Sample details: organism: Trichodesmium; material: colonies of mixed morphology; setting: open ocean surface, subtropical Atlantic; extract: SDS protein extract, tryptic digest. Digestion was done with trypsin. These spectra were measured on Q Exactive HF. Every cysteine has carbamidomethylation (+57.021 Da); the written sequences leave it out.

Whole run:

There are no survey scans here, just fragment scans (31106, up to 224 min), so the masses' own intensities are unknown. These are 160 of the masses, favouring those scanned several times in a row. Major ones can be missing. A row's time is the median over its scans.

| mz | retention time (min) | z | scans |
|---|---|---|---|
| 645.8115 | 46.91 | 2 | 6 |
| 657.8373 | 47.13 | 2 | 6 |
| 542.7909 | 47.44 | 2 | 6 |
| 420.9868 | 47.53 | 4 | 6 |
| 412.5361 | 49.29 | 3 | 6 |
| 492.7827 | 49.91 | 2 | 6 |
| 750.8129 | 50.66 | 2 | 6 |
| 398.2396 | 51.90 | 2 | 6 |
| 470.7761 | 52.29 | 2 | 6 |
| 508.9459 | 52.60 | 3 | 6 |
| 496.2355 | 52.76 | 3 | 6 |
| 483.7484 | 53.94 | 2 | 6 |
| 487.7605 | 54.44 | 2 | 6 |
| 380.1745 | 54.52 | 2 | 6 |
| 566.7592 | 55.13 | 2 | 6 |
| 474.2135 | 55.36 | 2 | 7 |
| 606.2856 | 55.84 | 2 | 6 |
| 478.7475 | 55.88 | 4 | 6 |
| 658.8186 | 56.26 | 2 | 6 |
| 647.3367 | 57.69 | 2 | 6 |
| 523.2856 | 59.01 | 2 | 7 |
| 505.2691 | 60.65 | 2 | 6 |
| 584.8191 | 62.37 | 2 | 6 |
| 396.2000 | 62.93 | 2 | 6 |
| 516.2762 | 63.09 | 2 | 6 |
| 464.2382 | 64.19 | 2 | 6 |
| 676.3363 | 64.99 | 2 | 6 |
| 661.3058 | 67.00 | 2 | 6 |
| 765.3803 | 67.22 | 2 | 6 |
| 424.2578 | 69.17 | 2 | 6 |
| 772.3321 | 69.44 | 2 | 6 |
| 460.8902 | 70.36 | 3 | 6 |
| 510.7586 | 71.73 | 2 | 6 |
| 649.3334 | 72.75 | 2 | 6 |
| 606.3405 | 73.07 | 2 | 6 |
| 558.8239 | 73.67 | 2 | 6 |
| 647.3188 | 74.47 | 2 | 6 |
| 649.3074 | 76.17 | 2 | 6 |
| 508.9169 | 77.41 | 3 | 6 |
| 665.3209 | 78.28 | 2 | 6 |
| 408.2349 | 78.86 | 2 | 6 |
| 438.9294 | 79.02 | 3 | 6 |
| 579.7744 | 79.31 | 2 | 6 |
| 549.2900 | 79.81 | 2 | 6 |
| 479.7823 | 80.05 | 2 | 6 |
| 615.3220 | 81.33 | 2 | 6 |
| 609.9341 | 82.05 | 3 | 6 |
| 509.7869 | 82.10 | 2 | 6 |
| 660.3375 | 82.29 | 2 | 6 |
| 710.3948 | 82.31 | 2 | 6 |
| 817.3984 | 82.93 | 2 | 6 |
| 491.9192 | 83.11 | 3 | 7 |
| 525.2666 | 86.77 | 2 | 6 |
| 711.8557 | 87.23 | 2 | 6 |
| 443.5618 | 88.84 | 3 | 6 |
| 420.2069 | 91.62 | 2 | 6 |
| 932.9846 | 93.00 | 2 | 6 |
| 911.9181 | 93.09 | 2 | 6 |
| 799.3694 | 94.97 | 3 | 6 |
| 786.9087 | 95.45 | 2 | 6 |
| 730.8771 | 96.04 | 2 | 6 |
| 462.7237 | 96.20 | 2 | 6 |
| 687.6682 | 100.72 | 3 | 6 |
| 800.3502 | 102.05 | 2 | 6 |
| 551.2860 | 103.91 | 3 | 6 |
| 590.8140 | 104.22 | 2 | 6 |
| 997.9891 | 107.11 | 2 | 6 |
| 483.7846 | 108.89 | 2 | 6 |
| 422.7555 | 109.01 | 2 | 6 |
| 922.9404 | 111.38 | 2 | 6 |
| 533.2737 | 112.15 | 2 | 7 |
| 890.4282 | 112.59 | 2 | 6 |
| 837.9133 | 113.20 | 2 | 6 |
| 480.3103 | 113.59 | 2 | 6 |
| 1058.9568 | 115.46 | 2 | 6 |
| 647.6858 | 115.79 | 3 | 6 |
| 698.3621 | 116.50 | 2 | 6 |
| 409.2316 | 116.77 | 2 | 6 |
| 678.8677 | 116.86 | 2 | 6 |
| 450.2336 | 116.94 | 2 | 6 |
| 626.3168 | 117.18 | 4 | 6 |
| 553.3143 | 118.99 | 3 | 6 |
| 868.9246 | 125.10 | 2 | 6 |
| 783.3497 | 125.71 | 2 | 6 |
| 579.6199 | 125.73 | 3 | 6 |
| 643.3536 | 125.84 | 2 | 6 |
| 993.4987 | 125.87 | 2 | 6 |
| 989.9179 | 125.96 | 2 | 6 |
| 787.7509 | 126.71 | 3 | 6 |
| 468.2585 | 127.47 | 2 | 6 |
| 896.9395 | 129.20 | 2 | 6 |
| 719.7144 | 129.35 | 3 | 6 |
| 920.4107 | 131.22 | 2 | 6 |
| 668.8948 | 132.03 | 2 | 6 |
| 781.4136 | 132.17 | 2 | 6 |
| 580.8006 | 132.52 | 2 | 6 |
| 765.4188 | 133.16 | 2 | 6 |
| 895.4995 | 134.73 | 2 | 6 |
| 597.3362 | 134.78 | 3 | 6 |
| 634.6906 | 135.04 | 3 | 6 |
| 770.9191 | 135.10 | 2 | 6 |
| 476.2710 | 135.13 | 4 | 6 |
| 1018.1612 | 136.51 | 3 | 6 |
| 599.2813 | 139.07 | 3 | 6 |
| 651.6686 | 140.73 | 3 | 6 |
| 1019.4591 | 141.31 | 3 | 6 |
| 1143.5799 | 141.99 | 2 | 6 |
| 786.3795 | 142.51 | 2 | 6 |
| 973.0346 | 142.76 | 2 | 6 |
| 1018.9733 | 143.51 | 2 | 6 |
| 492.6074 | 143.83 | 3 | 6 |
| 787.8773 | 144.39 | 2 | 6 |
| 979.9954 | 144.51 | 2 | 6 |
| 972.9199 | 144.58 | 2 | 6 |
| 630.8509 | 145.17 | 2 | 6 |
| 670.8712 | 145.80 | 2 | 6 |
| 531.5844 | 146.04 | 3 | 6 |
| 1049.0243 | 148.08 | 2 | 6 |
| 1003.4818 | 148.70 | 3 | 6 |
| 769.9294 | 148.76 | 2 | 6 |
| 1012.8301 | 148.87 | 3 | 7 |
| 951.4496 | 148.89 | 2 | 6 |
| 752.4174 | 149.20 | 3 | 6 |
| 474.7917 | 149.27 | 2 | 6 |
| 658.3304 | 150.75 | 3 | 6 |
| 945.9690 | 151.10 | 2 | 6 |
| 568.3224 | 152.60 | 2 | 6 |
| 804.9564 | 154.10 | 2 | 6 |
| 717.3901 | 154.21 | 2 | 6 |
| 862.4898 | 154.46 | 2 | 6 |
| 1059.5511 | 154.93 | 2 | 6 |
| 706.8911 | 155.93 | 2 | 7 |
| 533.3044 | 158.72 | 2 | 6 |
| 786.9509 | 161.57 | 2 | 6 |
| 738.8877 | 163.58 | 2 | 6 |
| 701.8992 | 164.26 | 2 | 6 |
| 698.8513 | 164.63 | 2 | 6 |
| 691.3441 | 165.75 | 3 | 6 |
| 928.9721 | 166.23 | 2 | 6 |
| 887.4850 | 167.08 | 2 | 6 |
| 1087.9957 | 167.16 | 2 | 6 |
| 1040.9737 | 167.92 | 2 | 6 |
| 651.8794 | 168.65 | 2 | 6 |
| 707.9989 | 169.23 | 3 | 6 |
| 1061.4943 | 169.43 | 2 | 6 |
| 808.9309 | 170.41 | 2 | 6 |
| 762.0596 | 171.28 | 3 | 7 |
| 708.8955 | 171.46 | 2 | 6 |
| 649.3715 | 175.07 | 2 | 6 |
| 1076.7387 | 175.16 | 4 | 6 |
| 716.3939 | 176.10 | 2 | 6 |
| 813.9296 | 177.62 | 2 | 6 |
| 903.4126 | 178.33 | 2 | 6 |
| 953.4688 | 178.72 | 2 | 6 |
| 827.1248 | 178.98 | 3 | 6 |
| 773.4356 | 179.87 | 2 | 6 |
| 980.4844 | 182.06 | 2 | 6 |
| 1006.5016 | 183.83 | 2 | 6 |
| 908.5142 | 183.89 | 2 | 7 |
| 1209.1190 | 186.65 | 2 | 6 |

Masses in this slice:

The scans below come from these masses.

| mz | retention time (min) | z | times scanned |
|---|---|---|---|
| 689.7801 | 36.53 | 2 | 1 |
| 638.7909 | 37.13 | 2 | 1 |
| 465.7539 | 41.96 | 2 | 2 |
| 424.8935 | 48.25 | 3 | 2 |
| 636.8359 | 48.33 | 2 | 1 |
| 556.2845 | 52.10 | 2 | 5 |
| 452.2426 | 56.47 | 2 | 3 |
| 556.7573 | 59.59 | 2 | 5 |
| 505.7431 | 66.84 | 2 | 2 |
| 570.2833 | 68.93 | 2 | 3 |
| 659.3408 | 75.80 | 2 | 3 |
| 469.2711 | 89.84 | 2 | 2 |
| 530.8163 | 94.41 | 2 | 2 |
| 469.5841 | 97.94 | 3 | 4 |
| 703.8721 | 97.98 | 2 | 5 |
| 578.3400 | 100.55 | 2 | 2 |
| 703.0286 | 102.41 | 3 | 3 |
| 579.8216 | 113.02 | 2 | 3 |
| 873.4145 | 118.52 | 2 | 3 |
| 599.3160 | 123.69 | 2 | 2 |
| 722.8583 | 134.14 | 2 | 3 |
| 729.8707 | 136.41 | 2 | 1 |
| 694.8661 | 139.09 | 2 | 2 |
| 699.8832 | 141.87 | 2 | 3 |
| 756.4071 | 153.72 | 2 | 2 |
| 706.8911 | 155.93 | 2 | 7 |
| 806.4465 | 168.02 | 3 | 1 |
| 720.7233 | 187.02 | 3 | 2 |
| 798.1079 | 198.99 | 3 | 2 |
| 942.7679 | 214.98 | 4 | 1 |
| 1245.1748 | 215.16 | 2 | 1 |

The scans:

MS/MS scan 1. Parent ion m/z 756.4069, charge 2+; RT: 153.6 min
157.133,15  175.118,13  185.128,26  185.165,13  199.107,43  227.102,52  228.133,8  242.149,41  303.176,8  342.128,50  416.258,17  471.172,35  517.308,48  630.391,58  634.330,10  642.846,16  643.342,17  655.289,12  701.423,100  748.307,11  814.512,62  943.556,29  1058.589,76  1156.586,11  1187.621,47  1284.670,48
Proposed peptide: GGIPEDELALTLQR
Confidence: about even, 50%
Competing matches: GGLPEDELALTLQR (about even, 50%)
Fragment annotation under the best match: 157.133 [int LA-CO], 175.118 [y_1], 185.128 [int LA], 199.107 [int PE-CO], 227.102 [int PE], 228.133 [b_3], 242.149 [int LQ], 303.176 [y_2], 342.128 [int PED], 416.258 [y_3], 471.172 [int PEDE], 517.308 [y_4], 630.391 [y_5], 634.330 [y_11-NH3 2+], 642.846 [y_11 2+], 655.289 [int PEDELA], 701.423 [y_6], 814.512 [y_7], 943.556 [y_8], 1058.589 [y_9], 1187.621 [y_10], 1284.670 [y_11]

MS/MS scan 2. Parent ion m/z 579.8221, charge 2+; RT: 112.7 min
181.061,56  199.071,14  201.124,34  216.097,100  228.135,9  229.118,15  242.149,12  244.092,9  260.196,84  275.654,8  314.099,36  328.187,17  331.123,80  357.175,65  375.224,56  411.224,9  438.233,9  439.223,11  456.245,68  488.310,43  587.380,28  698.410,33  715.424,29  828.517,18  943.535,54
Proposed peptide: SQDIQVIDLK
Confidence: almost certain, 99%
Fragment annotation: 199.071 [b_2-NH3], 201.124 [int DI-CO], 216.097 [b_2], 228.135 [int QV], 229.118 [int DI], 242.149 [int IQ], 244.092 [int QD], 260.196 [y_2], 314.099 [b_3-NH3], 328.187 [int VID], 331.123 [b_3], 357.175 [int QDI], 375.224 [y_3], 456.245 [int DIQV], 488.310 [y_4], 587.380 [y_5], 698.410 [y_6-NH3], 715.424 [y_6], 828.517 [y_7], 943.535 [y_8]

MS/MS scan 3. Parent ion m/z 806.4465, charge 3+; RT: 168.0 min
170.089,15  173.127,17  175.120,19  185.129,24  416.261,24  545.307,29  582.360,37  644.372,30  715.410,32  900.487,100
Proposed peptide: LAVGLGAIGPGIGQGNAAGQAVEGIAR
Confidence: highly likely, 90%
Fragment annotation: 175.120 [y_1], 185.129 [b_2], 416.261 [y_4], 545.307 [y_5], 582.360 [b_7], 644.372 [y_6], 715.410 [y_7], 900.487 [y_9]

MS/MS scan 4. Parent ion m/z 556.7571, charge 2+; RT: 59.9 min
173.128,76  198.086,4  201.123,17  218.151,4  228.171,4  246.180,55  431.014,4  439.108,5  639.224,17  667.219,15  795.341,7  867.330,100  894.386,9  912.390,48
Proposed peptide: TVEGDDIDVK with a sodium ion in place of a proton (+21.982 Da) (unlocalised)
Confidence: about even, 40%
Fragment annotation: 173.128 [a_2], 201.123 [b_2], 228.171 [y_2-H2O], 246.180 [y_2], 439.108 [int E(+21.98)GDD], 639.224 [b_6], 867.330 [b_8], 894.386 [y_8-H2O], 912.390 [y_8]

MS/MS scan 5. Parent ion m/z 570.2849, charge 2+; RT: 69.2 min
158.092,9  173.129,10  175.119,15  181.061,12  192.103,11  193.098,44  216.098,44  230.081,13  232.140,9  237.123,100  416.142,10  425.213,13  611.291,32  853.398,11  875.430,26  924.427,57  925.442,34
Proposed peptide: none found

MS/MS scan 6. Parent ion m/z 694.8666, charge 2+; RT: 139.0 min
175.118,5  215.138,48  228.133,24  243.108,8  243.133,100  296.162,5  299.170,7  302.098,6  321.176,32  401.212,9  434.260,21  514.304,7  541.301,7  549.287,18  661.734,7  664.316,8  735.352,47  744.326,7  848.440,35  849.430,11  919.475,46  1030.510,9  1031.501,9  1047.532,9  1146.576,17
Proposed peptide: LEVQALADDISSK
Confidence: almost certain, 99%
Fragment annotation: 215.138 [a_2], 228.133 [int VQ], 243.133 [b_2], 299.170 [int VQA], 302.098 [int ADD], 321.176 [y_3], 434.260 [y_4], 541.301 [b_5], 549.287 [y_5], 664.316 [y_6], 735.352 [y_7], 848.440 [y_8], 919.475 [y_9], 1030.510 [y_10-NH3], 1047.532 [y_10]

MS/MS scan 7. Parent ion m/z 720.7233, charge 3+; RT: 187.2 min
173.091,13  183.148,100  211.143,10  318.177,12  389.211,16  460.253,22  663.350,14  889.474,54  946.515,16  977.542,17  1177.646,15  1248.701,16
Proposed peptide: TAPIGTEELASLKEFIAAGNK
Confidence: highly likely, 90%
Fragment annotation: 173.091 [b_2], 183.148 [int PI-CO], 211.143 [int PI], 318.177 [y_3], 389.211 [y_4], 460.253 [y_5], 889.474 [y_17 2+], 977.542 [y_9], 1177.646 [y_11], 1248.701 [y_12]

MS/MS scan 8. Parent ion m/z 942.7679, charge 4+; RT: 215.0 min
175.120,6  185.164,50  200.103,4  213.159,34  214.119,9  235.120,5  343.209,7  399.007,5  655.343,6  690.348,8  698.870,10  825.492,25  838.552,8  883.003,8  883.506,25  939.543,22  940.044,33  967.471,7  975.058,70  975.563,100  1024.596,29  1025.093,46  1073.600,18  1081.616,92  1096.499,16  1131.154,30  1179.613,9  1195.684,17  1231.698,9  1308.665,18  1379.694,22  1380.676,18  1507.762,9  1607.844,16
Proposed peptide: IVMTPHLGASTAEAQVNVAIDVAEQIRDVLLGLPAR
Confidence: highly likely, 90%
Fragment annotation: 175.120 [y_1], 185.164 [a_2], 200.103 [int AQ], 213.159 [b_2], 214.119 [int VN], 235.120 [int PH], 343.209 [y_3], 690.348 [b_14 2+], 825.492 [y_15 2+], 838.552 [y_8], 883.003 [y_16 2+], 939.543 [y_17 2+], 940.044 [y_17 2+ isotope], 975.058 [y_18 2+], 975.563 [y_18 2+ isotope], 1024.596 [y_19 2+], 1025.093 [y_19 2+ isotope], 1081.616 [y_20 2+], 1131.154 [y_21 2+], 1179.613 [b_12], 1308.665 [b_13], 1379.694 [b_14], 1507.762 [b_15]

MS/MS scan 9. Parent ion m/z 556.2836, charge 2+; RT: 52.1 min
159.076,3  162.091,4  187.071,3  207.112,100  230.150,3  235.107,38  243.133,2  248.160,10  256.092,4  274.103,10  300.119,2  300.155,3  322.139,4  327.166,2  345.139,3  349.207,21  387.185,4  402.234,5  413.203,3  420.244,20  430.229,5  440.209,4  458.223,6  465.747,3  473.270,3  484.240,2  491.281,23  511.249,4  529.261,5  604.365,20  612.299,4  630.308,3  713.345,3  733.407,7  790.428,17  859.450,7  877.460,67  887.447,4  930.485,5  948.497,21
Proposed peptide: YASGELAATTK
Confidence: almost certain, 99%
Fragment annotation: 159.076 [int AS], 187.071 [int GE], 207.112 [a_2], 230.150 [y_2-H2O], 235.107 [b_2], 243.133 [int EL], 248.160 [y_2], 256.092 [int SGE-H2O], 274.103 [int SGE], 300.155 [int GEL], 322.139 [b_3], 345.139 [int ASGE], 349.207 [y_3], 387.185 [int SGEL], 402.234 [y_4-H2O], 420.244 [y_4], 430.229 [y_9-H2O 2+], 465.747 [y_10-H2O 2+], 473.270 [y_5-H2O], 491.281 [y_5], 604.365 [y_6], 733.407 [y_7], 790.428 [y_8], 859.450 [y_9-H2O], 877.460 [y_9], 930.485 [y_10-H2O], 948.497 [y_10]

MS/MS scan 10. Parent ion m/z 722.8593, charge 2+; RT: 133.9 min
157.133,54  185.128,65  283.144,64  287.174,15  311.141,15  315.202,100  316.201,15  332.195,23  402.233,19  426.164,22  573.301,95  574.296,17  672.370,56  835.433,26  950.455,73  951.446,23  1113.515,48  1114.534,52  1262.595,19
Proposed peptide: LAFYDYVGNSPAK
Confidence: almost certain, 99%
Fragment annotation: 157.133 [a_2], 185.128 [b_2], 283.144 [int FY-CO], 311.141 [int FY], 315.202 [y_3], 332.195 [b_3], 402.233 [y_4], 426.164 [int FYD], 573.301 [y_6], 672.370 [y_7], 835.433 [y_8], 950.455 [y_9], 1113.515 [y_10]

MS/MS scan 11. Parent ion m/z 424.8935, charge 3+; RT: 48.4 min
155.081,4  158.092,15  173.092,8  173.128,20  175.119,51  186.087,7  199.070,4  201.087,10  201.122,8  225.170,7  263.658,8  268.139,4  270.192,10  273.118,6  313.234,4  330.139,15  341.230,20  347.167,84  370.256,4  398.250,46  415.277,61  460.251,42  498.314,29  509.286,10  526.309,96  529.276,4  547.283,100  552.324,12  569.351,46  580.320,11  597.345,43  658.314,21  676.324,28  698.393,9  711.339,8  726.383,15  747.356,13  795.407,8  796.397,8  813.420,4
Proposed peptide: RLAGQAESLGDR
Confidence: almost certain, 99%
Fragment annotation: 158.092 [y_1-NH3], 173.092 [int AE-CO], 173.128 [int SL-CO], 175.119 [y_1], 186.087 [int GQ], 201.087 [int AE], 201.122 [int SL], 263.658 [b_5 2+], 270.192 [b_2], 273.118 [y_2-NH3], 313.234 [a_3], 330.139 [y_3-NH3], 341.230 [b_3], 347.167 [y_3], 370.256 [a_4], 398.250 [b_4], 460.251 [y_4], 498.314 [a_5], 509.286 [b_5-NH3], 526.309 [b_5], 529.276 [y_5-H2O], 547.283 [y_5], 569.351 [a_6], 580.320 [b_6-NH3], 597.345 [b_6], 658.314 [y_6-H2O], 676.324 [y_6], 698.393 [a_7], 726.383 [b_7], 747.356 [y_7], 795.407 [b_8-H2O], 796.397 [b_8-NH3], 813.420 [b_8]

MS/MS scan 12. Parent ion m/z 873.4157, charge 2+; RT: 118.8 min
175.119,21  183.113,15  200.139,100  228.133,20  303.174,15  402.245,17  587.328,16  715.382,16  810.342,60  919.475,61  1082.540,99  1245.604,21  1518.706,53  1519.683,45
Proposed peptide: NLGDTYYGFQGQVQR
Confidence: almost certain, 99%
Fragment annotation: 175.119 [y_1], 200.139 [a_2], 228.133 [b_2], 303.174 [y_2], 402.245 [y_3], 587.328 [y_5], 715.382 [y_6], 810.342 [b_7-NH3], 919.475 [y_8], 1082.540 [y_9], 1245.604 [y_10], 1518.706 [y_13]

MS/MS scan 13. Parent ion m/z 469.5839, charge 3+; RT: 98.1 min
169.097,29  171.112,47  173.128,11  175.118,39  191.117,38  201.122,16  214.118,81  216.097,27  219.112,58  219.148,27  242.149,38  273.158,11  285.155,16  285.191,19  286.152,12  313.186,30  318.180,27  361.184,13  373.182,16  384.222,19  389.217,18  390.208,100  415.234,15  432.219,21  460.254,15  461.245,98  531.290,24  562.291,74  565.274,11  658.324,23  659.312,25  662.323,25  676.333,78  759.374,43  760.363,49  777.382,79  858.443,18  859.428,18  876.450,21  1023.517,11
Proposed peptide: AAAVAFVTNTASQR
Confidence: almost certain, 99%
Fragment annotation: 171.112 [int AV], 173.128 [int VT-CO], 175.118 [y_1], 191.117 [int AF-CO], 201.122 [int VT], 214.118 [b_3], 216.097 [int TN], 219.112 [int AF], 242.149 [int AAV], 285.191 [a_4], 286.152 [y_2-NH3], 313.186 [b_4], 318.180 [int VAF], 373.182 [y_3-NH3], 384.222 [b_5], 389.217 [int AVAF], 390.208 [y_3], 461.245 [y_4], 531.290 [b_6], 562.291 [y_5], 658.324 [y_6-H2O], 659.312 [y_6-NH3], 676.333 [y_6], 759.374 [y_7-H2O], 777.382 [y_7], 858.443 [y_8-H2O], 859.428 [y_8-NH3], 876.450 [y_8], 1023.517 [y_9]

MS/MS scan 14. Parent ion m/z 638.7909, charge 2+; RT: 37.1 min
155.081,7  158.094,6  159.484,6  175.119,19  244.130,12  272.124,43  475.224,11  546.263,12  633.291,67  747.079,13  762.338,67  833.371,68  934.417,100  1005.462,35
Proposed peptide: GDVATAESANADR
Confidence: almost certain, 99%
Fragment annotation: 158.094 [y_1-NH3], 175.119 [y_1], 244.130 [a_3], 272.124 [b_3], 475.224 [y_4], 546.263 [y_5], 633.291 [y_6], 762.338 [y_7], 833.371 [y_8], 934.417 [y_9], 1005.462 [y_10]

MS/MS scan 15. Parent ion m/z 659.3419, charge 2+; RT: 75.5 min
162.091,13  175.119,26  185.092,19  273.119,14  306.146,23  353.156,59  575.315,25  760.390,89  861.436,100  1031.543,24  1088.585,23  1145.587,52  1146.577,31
Proposed peptide: ATGGGLTGQAESIR
Confidence: almost certain, 99%
Fragment annotation: 175.119 [y_1], 273.119 [int TGGG], 575.315 [y_5], 760.390 [y_7], 861.436 [y_8], 1031.543 [y_10], 1088.585 [y_11], 1145.587 [y_12]

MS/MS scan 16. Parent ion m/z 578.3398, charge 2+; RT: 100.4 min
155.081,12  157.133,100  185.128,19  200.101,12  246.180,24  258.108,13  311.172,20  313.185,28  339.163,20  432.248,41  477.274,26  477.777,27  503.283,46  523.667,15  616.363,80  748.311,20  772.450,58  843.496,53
Proposed peptide: AIQAGVLAGEVK
Confidence: almost certain, 99%
Fragment annotation: 157.133 [a_2], 185.128 [b_2], 200.101 [int QA], 246.180 [y_2], 258.108 [int AGE], 313.185 [b_3], 432.248 [y_4], 477.274 [y_10-H2O 2+], 477.777 [y_10-H2O 2+ isotope], 503.283 [y_5], 616.363 [y_6], 772.450 [y_8], 843.496 [y_9]

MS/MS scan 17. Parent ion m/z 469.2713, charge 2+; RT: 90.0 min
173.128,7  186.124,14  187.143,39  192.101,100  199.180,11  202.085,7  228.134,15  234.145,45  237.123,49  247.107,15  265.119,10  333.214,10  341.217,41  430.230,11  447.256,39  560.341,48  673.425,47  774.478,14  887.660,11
Proposed peptide: YTIINVSK
Confidence: almost certain, 99%
Fragment annotation: 228.134 [int IN], 234.145 [y_2], 237.123 [a_2], 247.107 [b_2-H2O], 265.119 [b_2], 333.214 [y_3], 341.217 [int IIN], 430.230 [y_4-NH3], 447.256 [y_4], 560.341 [y_5], 673.425 [y_6], 774.478 [y_7]

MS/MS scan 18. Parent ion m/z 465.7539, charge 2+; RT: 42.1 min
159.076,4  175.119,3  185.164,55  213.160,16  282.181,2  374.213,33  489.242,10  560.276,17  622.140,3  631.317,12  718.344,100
Proposed peptide: VISAADAAGR
Confidence: almost certain, 99%
Fragment annotation: 159.076 [int SA], 175.119 [y_1], 185.164 [a_2], 213.160 [b_2], 282.181 [b_3-H2O], 374.213 [y_4], 489.242 [y_5], 560.276 [y_6], 631.317 [y_7], 718.344 [y_8]

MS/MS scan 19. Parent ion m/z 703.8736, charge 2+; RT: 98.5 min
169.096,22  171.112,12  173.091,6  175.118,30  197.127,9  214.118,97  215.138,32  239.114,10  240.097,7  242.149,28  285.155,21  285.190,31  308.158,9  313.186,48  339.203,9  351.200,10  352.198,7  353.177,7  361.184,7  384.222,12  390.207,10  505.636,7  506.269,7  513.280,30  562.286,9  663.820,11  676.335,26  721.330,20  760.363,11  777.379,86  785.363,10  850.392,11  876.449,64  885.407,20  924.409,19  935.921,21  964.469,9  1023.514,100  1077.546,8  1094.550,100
Same neutral mass as scan 13, in a different charge state and at about the same time. Shared peaks include scan 13's b_5, y_1, y_3, y_5, y_6, y_7, y_8 and y_9.
Proposed peptide: AAAVAFVTNTASQR
Confidence: almost certain, 99%
Fragment annotation: 171.112 [int AV], 173.091 [int TA], 175.118 [y_1], 214.118 [b_3], 242.149 [int AAV], 285.190 [a_4], 313.186 [b_4], 384.222 [b_5], 390.207 [y_3], 513.280 [b_6-H2O], 562.286 [y_5], 676.335 [y_6], 777.379 [y_7], 876.449 [y_8], 1023.514 [y_9], 1094.550 [y_10]

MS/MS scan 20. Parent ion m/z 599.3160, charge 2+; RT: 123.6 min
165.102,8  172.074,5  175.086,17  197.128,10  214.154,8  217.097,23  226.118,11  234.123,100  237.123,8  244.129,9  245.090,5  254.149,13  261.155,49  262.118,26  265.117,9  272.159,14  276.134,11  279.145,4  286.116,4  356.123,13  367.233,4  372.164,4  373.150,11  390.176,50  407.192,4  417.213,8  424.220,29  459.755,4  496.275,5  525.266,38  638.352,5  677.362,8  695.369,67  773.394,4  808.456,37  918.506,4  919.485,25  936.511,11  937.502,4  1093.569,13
Proposed peptide: NFQIGLTYNK
Confidence: almost certain, 99%
Fragment annotation: 234.123 [a_2], 237.123 [int TY-CO], 244.129 [y_2-NH3], 245.090 [b_2-NH3], 254.149 [int GLT-H2O], 261.155 [y_2], 262.118 [b_2], 265.117 [int TY], 272.159 [int GLT], 276.134 [int FQ], 372.164 [b_3-H2O], 373.150 [b_3-NH3], 390.176 [b_3], 407.192 [y_3-NH3], 424.220 [y_3], 459.755 [y_8-H2O 2+], 525.266 [y_4], 638.352 [y_5], 677.362 [y_6-H2O], 695.369 [y_6], 808.456 [y_7], 918.506 [y_8-H2O], 936.511 [y_8]

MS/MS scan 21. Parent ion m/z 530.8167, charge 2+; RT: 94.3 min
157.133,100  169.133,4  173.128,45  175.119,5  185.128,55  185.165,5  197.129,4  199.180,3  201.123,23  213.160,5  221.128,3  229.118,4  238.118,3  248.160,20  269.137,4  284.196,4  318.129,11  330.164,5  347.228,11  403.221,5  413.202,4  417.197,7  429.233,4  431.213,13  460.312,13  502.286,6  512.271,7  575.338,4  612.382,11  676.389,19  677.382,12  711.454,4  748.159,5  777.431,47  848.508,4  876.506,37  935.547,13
Proposed peptide: AIVTTDLVTK
Confidence: almost certain, 99%
Fragment annotation: 157.133 [a_2], 173.128 [int VT-CO], 185.128 [b_2], 185.165 [int IV-CO], 201.123 [int VT], 213.160 [int IV], 229.118 [int DL], 248.160 [y_2], 284.196 [b_3], 318.129 [int TTD], 330.164 [int TDL], 347.228 [y_3], 417.197 [int VTTD], 429.233 [int TDLV], 431.213 [int TTDL], 460.312 [y_4], 575.338 [y_5], 676.389 [y_6], 777.431 [y_7], 876.506 [y_8]

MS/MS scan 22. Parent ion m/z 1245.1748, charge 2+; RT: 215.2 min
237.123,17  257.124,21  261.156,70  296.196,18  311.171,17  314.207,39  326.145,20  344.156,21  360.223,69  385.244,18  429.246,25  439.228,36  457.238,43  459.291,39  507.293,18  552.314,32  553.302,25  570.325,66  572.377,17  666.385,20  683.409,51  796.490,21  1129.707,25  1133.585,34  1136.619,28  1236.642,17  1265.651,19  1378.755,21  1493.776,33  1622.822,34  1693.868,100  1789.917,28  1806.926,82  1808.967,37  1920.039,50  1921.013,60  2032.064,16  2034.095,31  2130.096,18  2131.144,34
Proposed peptide: AGQSLLIIAEDIEGEALATLVVNK and a sodium ion in place of a proton (+21.982 Da), position not fixed by the fragments
Confidence: highly likely, 90%
Fragment annotation: 257.124 [b_3], 261.156 [y_2], 296.196 [int SLL-H2O], 314.207 [int SLL], 326.145 [b_4-H2O], 344.156 [b_4], 360.223 [y_3], 385.244 [int ATLV], 429.246 [a_5], 439.228 [b_5-H2O], 457.238 [b_5], 459.291 [y_4], 552.314 [b_6-H2O], 553.302 [b_6-NH3], 570.325 [b_6], 572.377 [y_5], 666.385 [b_7-NH3], 683.409 [b_7], 796.490 [b_8], 1136.619 [y_11], 1236.642 [precursor-NH3 2+], 1265.651 [y_12], 1378.755 [y_13], 1493.776 [y_14], 1622.822 [y_15], 1693.868 [y_16], 1789.917 [y_17-NH3], 1806.926 [y_17], 1920.039 [y_18], 2130.096 [b_21]

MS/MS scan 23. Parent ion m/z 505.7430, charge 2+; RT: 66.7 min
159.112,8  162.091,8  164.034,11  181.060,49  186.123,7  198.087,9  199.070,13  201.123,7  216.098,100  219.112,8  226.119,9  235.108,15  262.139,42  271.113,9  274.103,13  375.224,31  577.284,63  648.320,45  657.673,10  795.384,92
Proposed peptide: SQFASDLDK
Confidence: almost certain, 99%
Fragment annotation: 198.087 [b_2-H2O], 199.070 [b_2-NH3], 216.098 [b_2], 219.112 [int FA], 262.139 [y_2], 274.103 [int ASD], 375.224 [y_3], 577.284 [y_5], 648.320 [y_6], 795.384 [y_7]

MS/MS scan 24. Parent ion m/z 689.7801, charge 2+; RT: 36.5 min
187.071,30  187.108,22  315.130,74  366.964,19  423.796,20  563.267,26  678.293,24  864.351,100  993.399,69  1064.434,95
Proposed peptide: GEQAEADDEQMR
Confidence: almost certain, 99%
Fragment annotation: 187.071 [b_2], 315.130 [b_3], 563.267 [y_4], 678.293 [y_5], 864.351 [y_7], 993.399 [y_8], 1064.434 [y_9]

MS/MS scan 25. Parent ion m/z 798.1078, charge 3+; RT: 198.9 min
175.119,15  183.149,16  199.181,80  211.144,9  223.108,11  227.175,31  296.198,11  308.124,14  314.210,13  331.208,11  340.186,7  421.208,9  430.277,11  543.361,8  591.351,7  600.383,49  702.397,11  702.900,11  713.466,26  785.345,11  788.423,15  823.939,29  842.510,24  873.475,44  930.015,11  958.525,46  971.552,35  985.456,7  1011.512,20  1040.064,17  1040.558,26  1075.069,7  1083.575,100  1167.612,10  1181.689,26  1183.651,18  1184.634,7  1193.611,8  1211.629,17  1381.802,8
Proposed peptide: LVTYGIVAGDVTPIEEIGLVGVR and a sodium ion in place of a proton (+21.982 Da), position not fixed by the fragments
Confidence: highly likely, 90%
Fragment annotation: 175.119 [y_1], 183.149 [int PI-CO], 211.144 [int PI], 296.198 [b_3-H2O], 314.210 [b_3], 331.208 [y_3], 340.186 [int PIE], 421.208 [int VTYG], 430.277 [y_4], 543.361 [y_5], 591.351 [y_11 2+], 600.383 [y_6], 713.466 [y_7], 788.423 [y_15 2+], 823.939 [y_16 2+], 842.510 [y_8], 873.475 [y_17 2+], 930.015 [y_18 2+], 958.525 [y_19 2+], 971.552 [y_9], 1011.512 [b_10], 1040.064 [y_20 2+], 1040.558 [y_20 2+ isotope], 1181.689 [y_11], 1193.611 [b_12-H2O], 1211.629 [b_12], 1381.802 [y_13]

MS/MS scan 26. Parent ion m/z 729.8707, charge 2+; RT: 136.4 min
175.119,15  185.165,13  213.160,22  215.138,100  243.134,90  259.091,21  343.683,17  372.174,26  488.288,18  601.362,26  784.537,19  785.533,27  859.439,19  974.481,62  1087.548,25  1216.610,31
Proposed peptide: LEELDEELAIER
Confidence: almost certain, 99%
Fragment annotation: 175.119 [y_1], 215.138 [a_2], 243.134 [b_2], 259.091 [int EE], 372.174 [b_3], 488.288 [y_4], 601.362 [y_5], 859.439 [y_7], 974.481 [y_8], 1087.548 [y_9], 1216.610 [y_10]

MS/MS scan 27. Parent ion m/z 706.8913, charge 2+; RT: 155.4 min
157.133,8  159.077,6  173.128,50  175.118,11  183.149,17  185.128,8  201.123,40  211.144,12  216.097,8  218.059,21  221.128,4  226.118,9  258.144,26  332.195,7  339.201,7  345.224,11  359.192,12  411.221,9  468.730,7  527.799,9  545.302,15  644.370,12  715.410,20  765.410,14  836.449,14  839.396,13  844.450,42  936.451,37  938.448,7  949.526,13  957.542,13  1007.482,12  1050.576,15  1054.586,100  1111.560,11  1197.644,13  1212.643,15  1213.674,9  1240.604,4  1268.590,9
Proposed peptide: SLGTPIEAVAE(+14.02)GVR
Confidence: about even, 40%
Fragment annotation: 159.077 [int GT], 173.128 [a_2], 175.118 [y_1], 183.149 [int PI-CO], 201.123 [b_2], 211.144 [int PI], 258.144 [b_3], 359.192 [b_4], 411.221 [int PIEA], 527.799 [y_10 2+], 545.302 [y_5], 644.370 [y_6], 715.410 [y_7], 844.450 [y_8], 957.542 [y_9], 1054.586 [y_10]

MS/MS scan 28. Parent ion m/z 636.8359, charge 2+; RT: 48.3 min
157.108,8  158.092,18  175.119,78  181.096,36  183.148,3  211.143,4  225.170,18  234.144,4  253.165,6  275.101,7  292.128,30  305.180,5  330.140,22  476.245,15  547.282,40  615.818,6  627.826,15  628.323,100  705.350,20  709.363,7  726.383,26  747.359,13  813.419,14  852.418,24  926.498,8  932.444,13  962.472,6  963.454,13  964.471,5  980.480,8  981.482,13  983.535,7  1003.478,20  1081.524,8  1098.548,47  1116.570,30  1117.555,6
The same neutral mass as scan 11, in a different charge state and at about the same time. The peaks in common include scan 11's b_7, b_8, y_1, y_5 and y_7.
Proposed peptide: RLAGQAESLGDR
Confidence: almost certain, 99%
Fragment annotation: 157.108 [y_1-H2O], 158.092 [y_1-NH3], 175.119 [y_1], 253.165 [b_2-NH3], 330.140 [y_3-NH3], 547.282 [y_5], 627.826 [precursor-H2O 2+], 628.323 [precursor-NH3 2+], 709.363 [b_7-NH3], 726.383 [b_7], 747.359 [y_7], 813.419 [b_8], 926.498 [b_9], 932.444 [y_9], 983.535 [b_10], 1003.478 [y_10], 1081.524 [b_11-NH3], 1098.548 [b_11], 1116.570 [y_11]
Another precursor seems to contribute: YQQFGTAGNASK (2+), giving 234.144 [y_2], 292.128 [b_2], 305.180 [y_3], 476.245 [y_5], 705.350 [y_8], 852.418 [y_9], 980.480 [y_10]

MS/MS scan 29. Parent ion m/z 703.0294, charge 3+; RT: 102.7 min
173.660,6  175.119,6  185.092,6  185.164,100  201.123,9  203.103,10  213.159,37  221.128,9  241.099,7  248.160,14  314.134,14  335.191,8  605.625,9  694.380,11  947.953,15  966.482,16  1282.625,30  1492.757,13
Proposed peptide: IVTTEAPIHSSNVM(+15.99)LYSTK
Confidence: less likely, 30%
Competing matches: IVTTEAPIH(+15.99)SSNVMLYSTK (less likely, 5%)
Fragment annotation under the best match: 185.092 [int TT-H2O], 185.164 [a_2], 201.123 [int VT], 203.103 [int TT], 213.159 [b_2], 248.160 [y_2], 335.191 [y_3], 694.380 [b_7-H2O], 947.953 [y_17 2+], 1282.625 [y_11], 1492.757 [y_13]

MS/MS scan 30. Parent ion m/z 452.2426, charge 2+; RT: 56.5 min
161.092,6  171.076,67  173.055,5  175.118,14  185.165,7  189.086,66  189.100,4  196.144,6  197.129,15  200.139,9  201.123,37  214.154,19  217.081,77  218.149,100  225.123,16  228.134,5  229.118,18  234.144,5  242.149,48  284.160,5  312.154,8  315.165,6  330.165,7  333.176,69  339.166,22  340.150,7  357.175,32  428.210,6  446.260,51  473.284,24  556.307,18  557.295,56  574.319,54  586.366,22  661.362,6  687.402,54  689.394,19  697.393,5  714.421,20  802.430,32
Proposed peptide: unknown

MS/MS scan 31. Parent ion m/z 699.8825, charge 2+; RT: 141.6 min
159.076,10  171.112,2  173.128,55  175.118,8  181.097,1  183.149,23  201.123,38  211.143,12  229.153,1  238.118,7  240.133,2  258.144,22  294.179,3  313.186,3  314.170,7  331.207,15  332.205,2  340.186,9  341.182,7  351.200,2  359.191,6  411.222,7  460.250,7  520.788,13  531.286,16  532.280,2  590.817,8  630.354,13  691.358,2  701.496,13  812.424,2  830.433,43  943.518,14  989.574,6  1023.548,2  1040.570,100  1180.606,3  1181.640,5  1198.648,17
Proposed peptide: SLGTPIEAVAEGVR
Confidence: almost certain, 99%
Fragment annotation: 159.076 [int GT], 171.112 [int LG], 173.128 [a_2], 175.118 [y_1], 183.149 [int PI-CO], 201.123 [b_2], 211.143 [int PI], 240.133 [b_3-H2O], 258.144 [b_3], 314.170 [int IEA], 331.207 [y_3], 340.186 [int PIE], 341.182 [b_4-H2O], 351.200 [y_7 2+], 359.191 [b_4], 411.222 [int PIEA], 460.250 [y_4], 520.788 [y_10 2+], 531.286 [y_5], 590.817 [y_12-H2O 2+], 630.354 [y_6], 812.424 [y_8-H2O], 830.433 [y_8], 943.518 [y_9], 1023.548 [y_10-NH3], 1040.570 [y_10], 1198.648 [y_12]

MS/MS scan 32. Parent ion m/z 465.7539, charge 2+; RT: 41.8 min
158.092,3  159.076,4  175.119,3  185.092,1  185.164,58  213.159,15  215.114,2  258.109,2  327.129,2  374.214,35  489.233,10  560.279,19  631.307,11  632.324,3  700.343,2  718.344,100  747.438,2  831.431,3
The same precursor as scan 18 and at about the same time. Recurring here: that scan's b_2, y_1, y_4, y_5, y_6, y_7 and y_8.
Proposed peptide: VISAADAAGR
Confidence: almost certain, 99%
Fragment annotation: 158.092 [y_1-NH3], 159.076 [int SA], 175.119 [y_1], 185.164 [a_2], 213.159 [b_2], 215.114 [y_2-NH3], 258.109 [int AAD], 374.214 [y_4], 489.233 [y_5], 560.279 [y_6], 631.307 [y_7], 700.343 [y_8-H2O], 718.344 [y_8], 831.431 [y_9]

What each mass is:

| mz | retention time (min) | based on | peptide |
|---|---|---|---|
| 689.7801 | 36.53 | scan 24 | GEQAEADDEQMR |
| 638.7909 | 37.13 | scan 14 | GDVATAESANADR |
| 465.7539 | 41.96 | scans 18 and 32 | VISAADAAGR |
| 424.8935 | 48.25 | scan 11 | RLAGQAESLGDR |
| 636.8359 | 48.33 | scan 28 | RLAGQAESLGDR |
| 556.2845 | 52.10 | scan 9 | YASGELAATTK |
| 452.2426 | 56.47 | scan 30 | unassigned |
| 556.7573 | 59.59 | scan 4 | TVEGDDIDVK with a sodium ion in place of a proton (+21.982 Da); the site is not settled (only a guess) |
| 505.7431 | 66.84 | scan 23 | SQFASDLDK |
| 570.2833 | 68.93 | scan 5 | unassigned |
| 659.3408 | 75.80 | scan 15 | ATGGGLTGQAESIR |
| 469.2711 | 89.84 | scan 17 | YTIINVSK |
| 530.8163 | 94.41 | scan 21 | AIVTTDLVTK |
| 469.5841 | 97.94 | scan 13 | AAAVAFVTNTASQR |
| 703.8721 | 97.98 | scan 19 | AAAVAFVTNTASQR |
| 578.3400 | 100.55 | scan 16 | AIQAGVLAGEVK |
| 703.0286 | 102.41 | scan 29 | IVTTEAPIHSSNVM(+15.99)LYSTK (only a guess) |
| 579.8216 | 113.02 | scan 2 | SQDIQVIDLK |
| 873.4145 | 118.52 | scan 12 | NLGDTYYGFQGQVQR |
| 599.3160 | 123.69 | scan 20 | NFQIGLTYNK |
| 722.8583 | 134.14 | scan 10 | LAFYDYVGNSPAK |
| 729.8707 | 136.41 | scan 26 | LEELDEELAIER |
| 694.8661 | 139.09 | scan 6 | LEVQALADDISSK |
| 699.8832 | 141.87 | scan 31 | SLGTPIEAVAEGVR |
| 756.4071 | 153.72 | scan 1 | GGIPEDELALTLQR (I or L uncertain) |
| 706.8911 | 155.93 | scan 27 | SLGTPIEAVAE(+14.02)GVR (only a guess) |
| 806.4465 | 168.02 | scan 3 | LAVGLGAIGPGIGQGNAAGQAVEGIAR |
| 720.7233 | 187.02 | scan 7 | TAPIGTEELASLKEFIAAGNK |
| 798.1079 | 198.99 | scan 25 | LVTYGIVAGDVTPIEEIGLVGVR plus a sodium ion in place of a proton (+21.982 Da), site not determined |
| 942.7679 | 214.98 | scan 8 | IVMTPHLGASTAEAQVNVAIDVAEQIRDVLLGLPAR |
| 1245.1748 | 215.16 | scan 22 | AGQSLLIIAEDIEGEALATLVVNK with a sodium ion in place of a proton (+21.982 Da) (unlocalised) |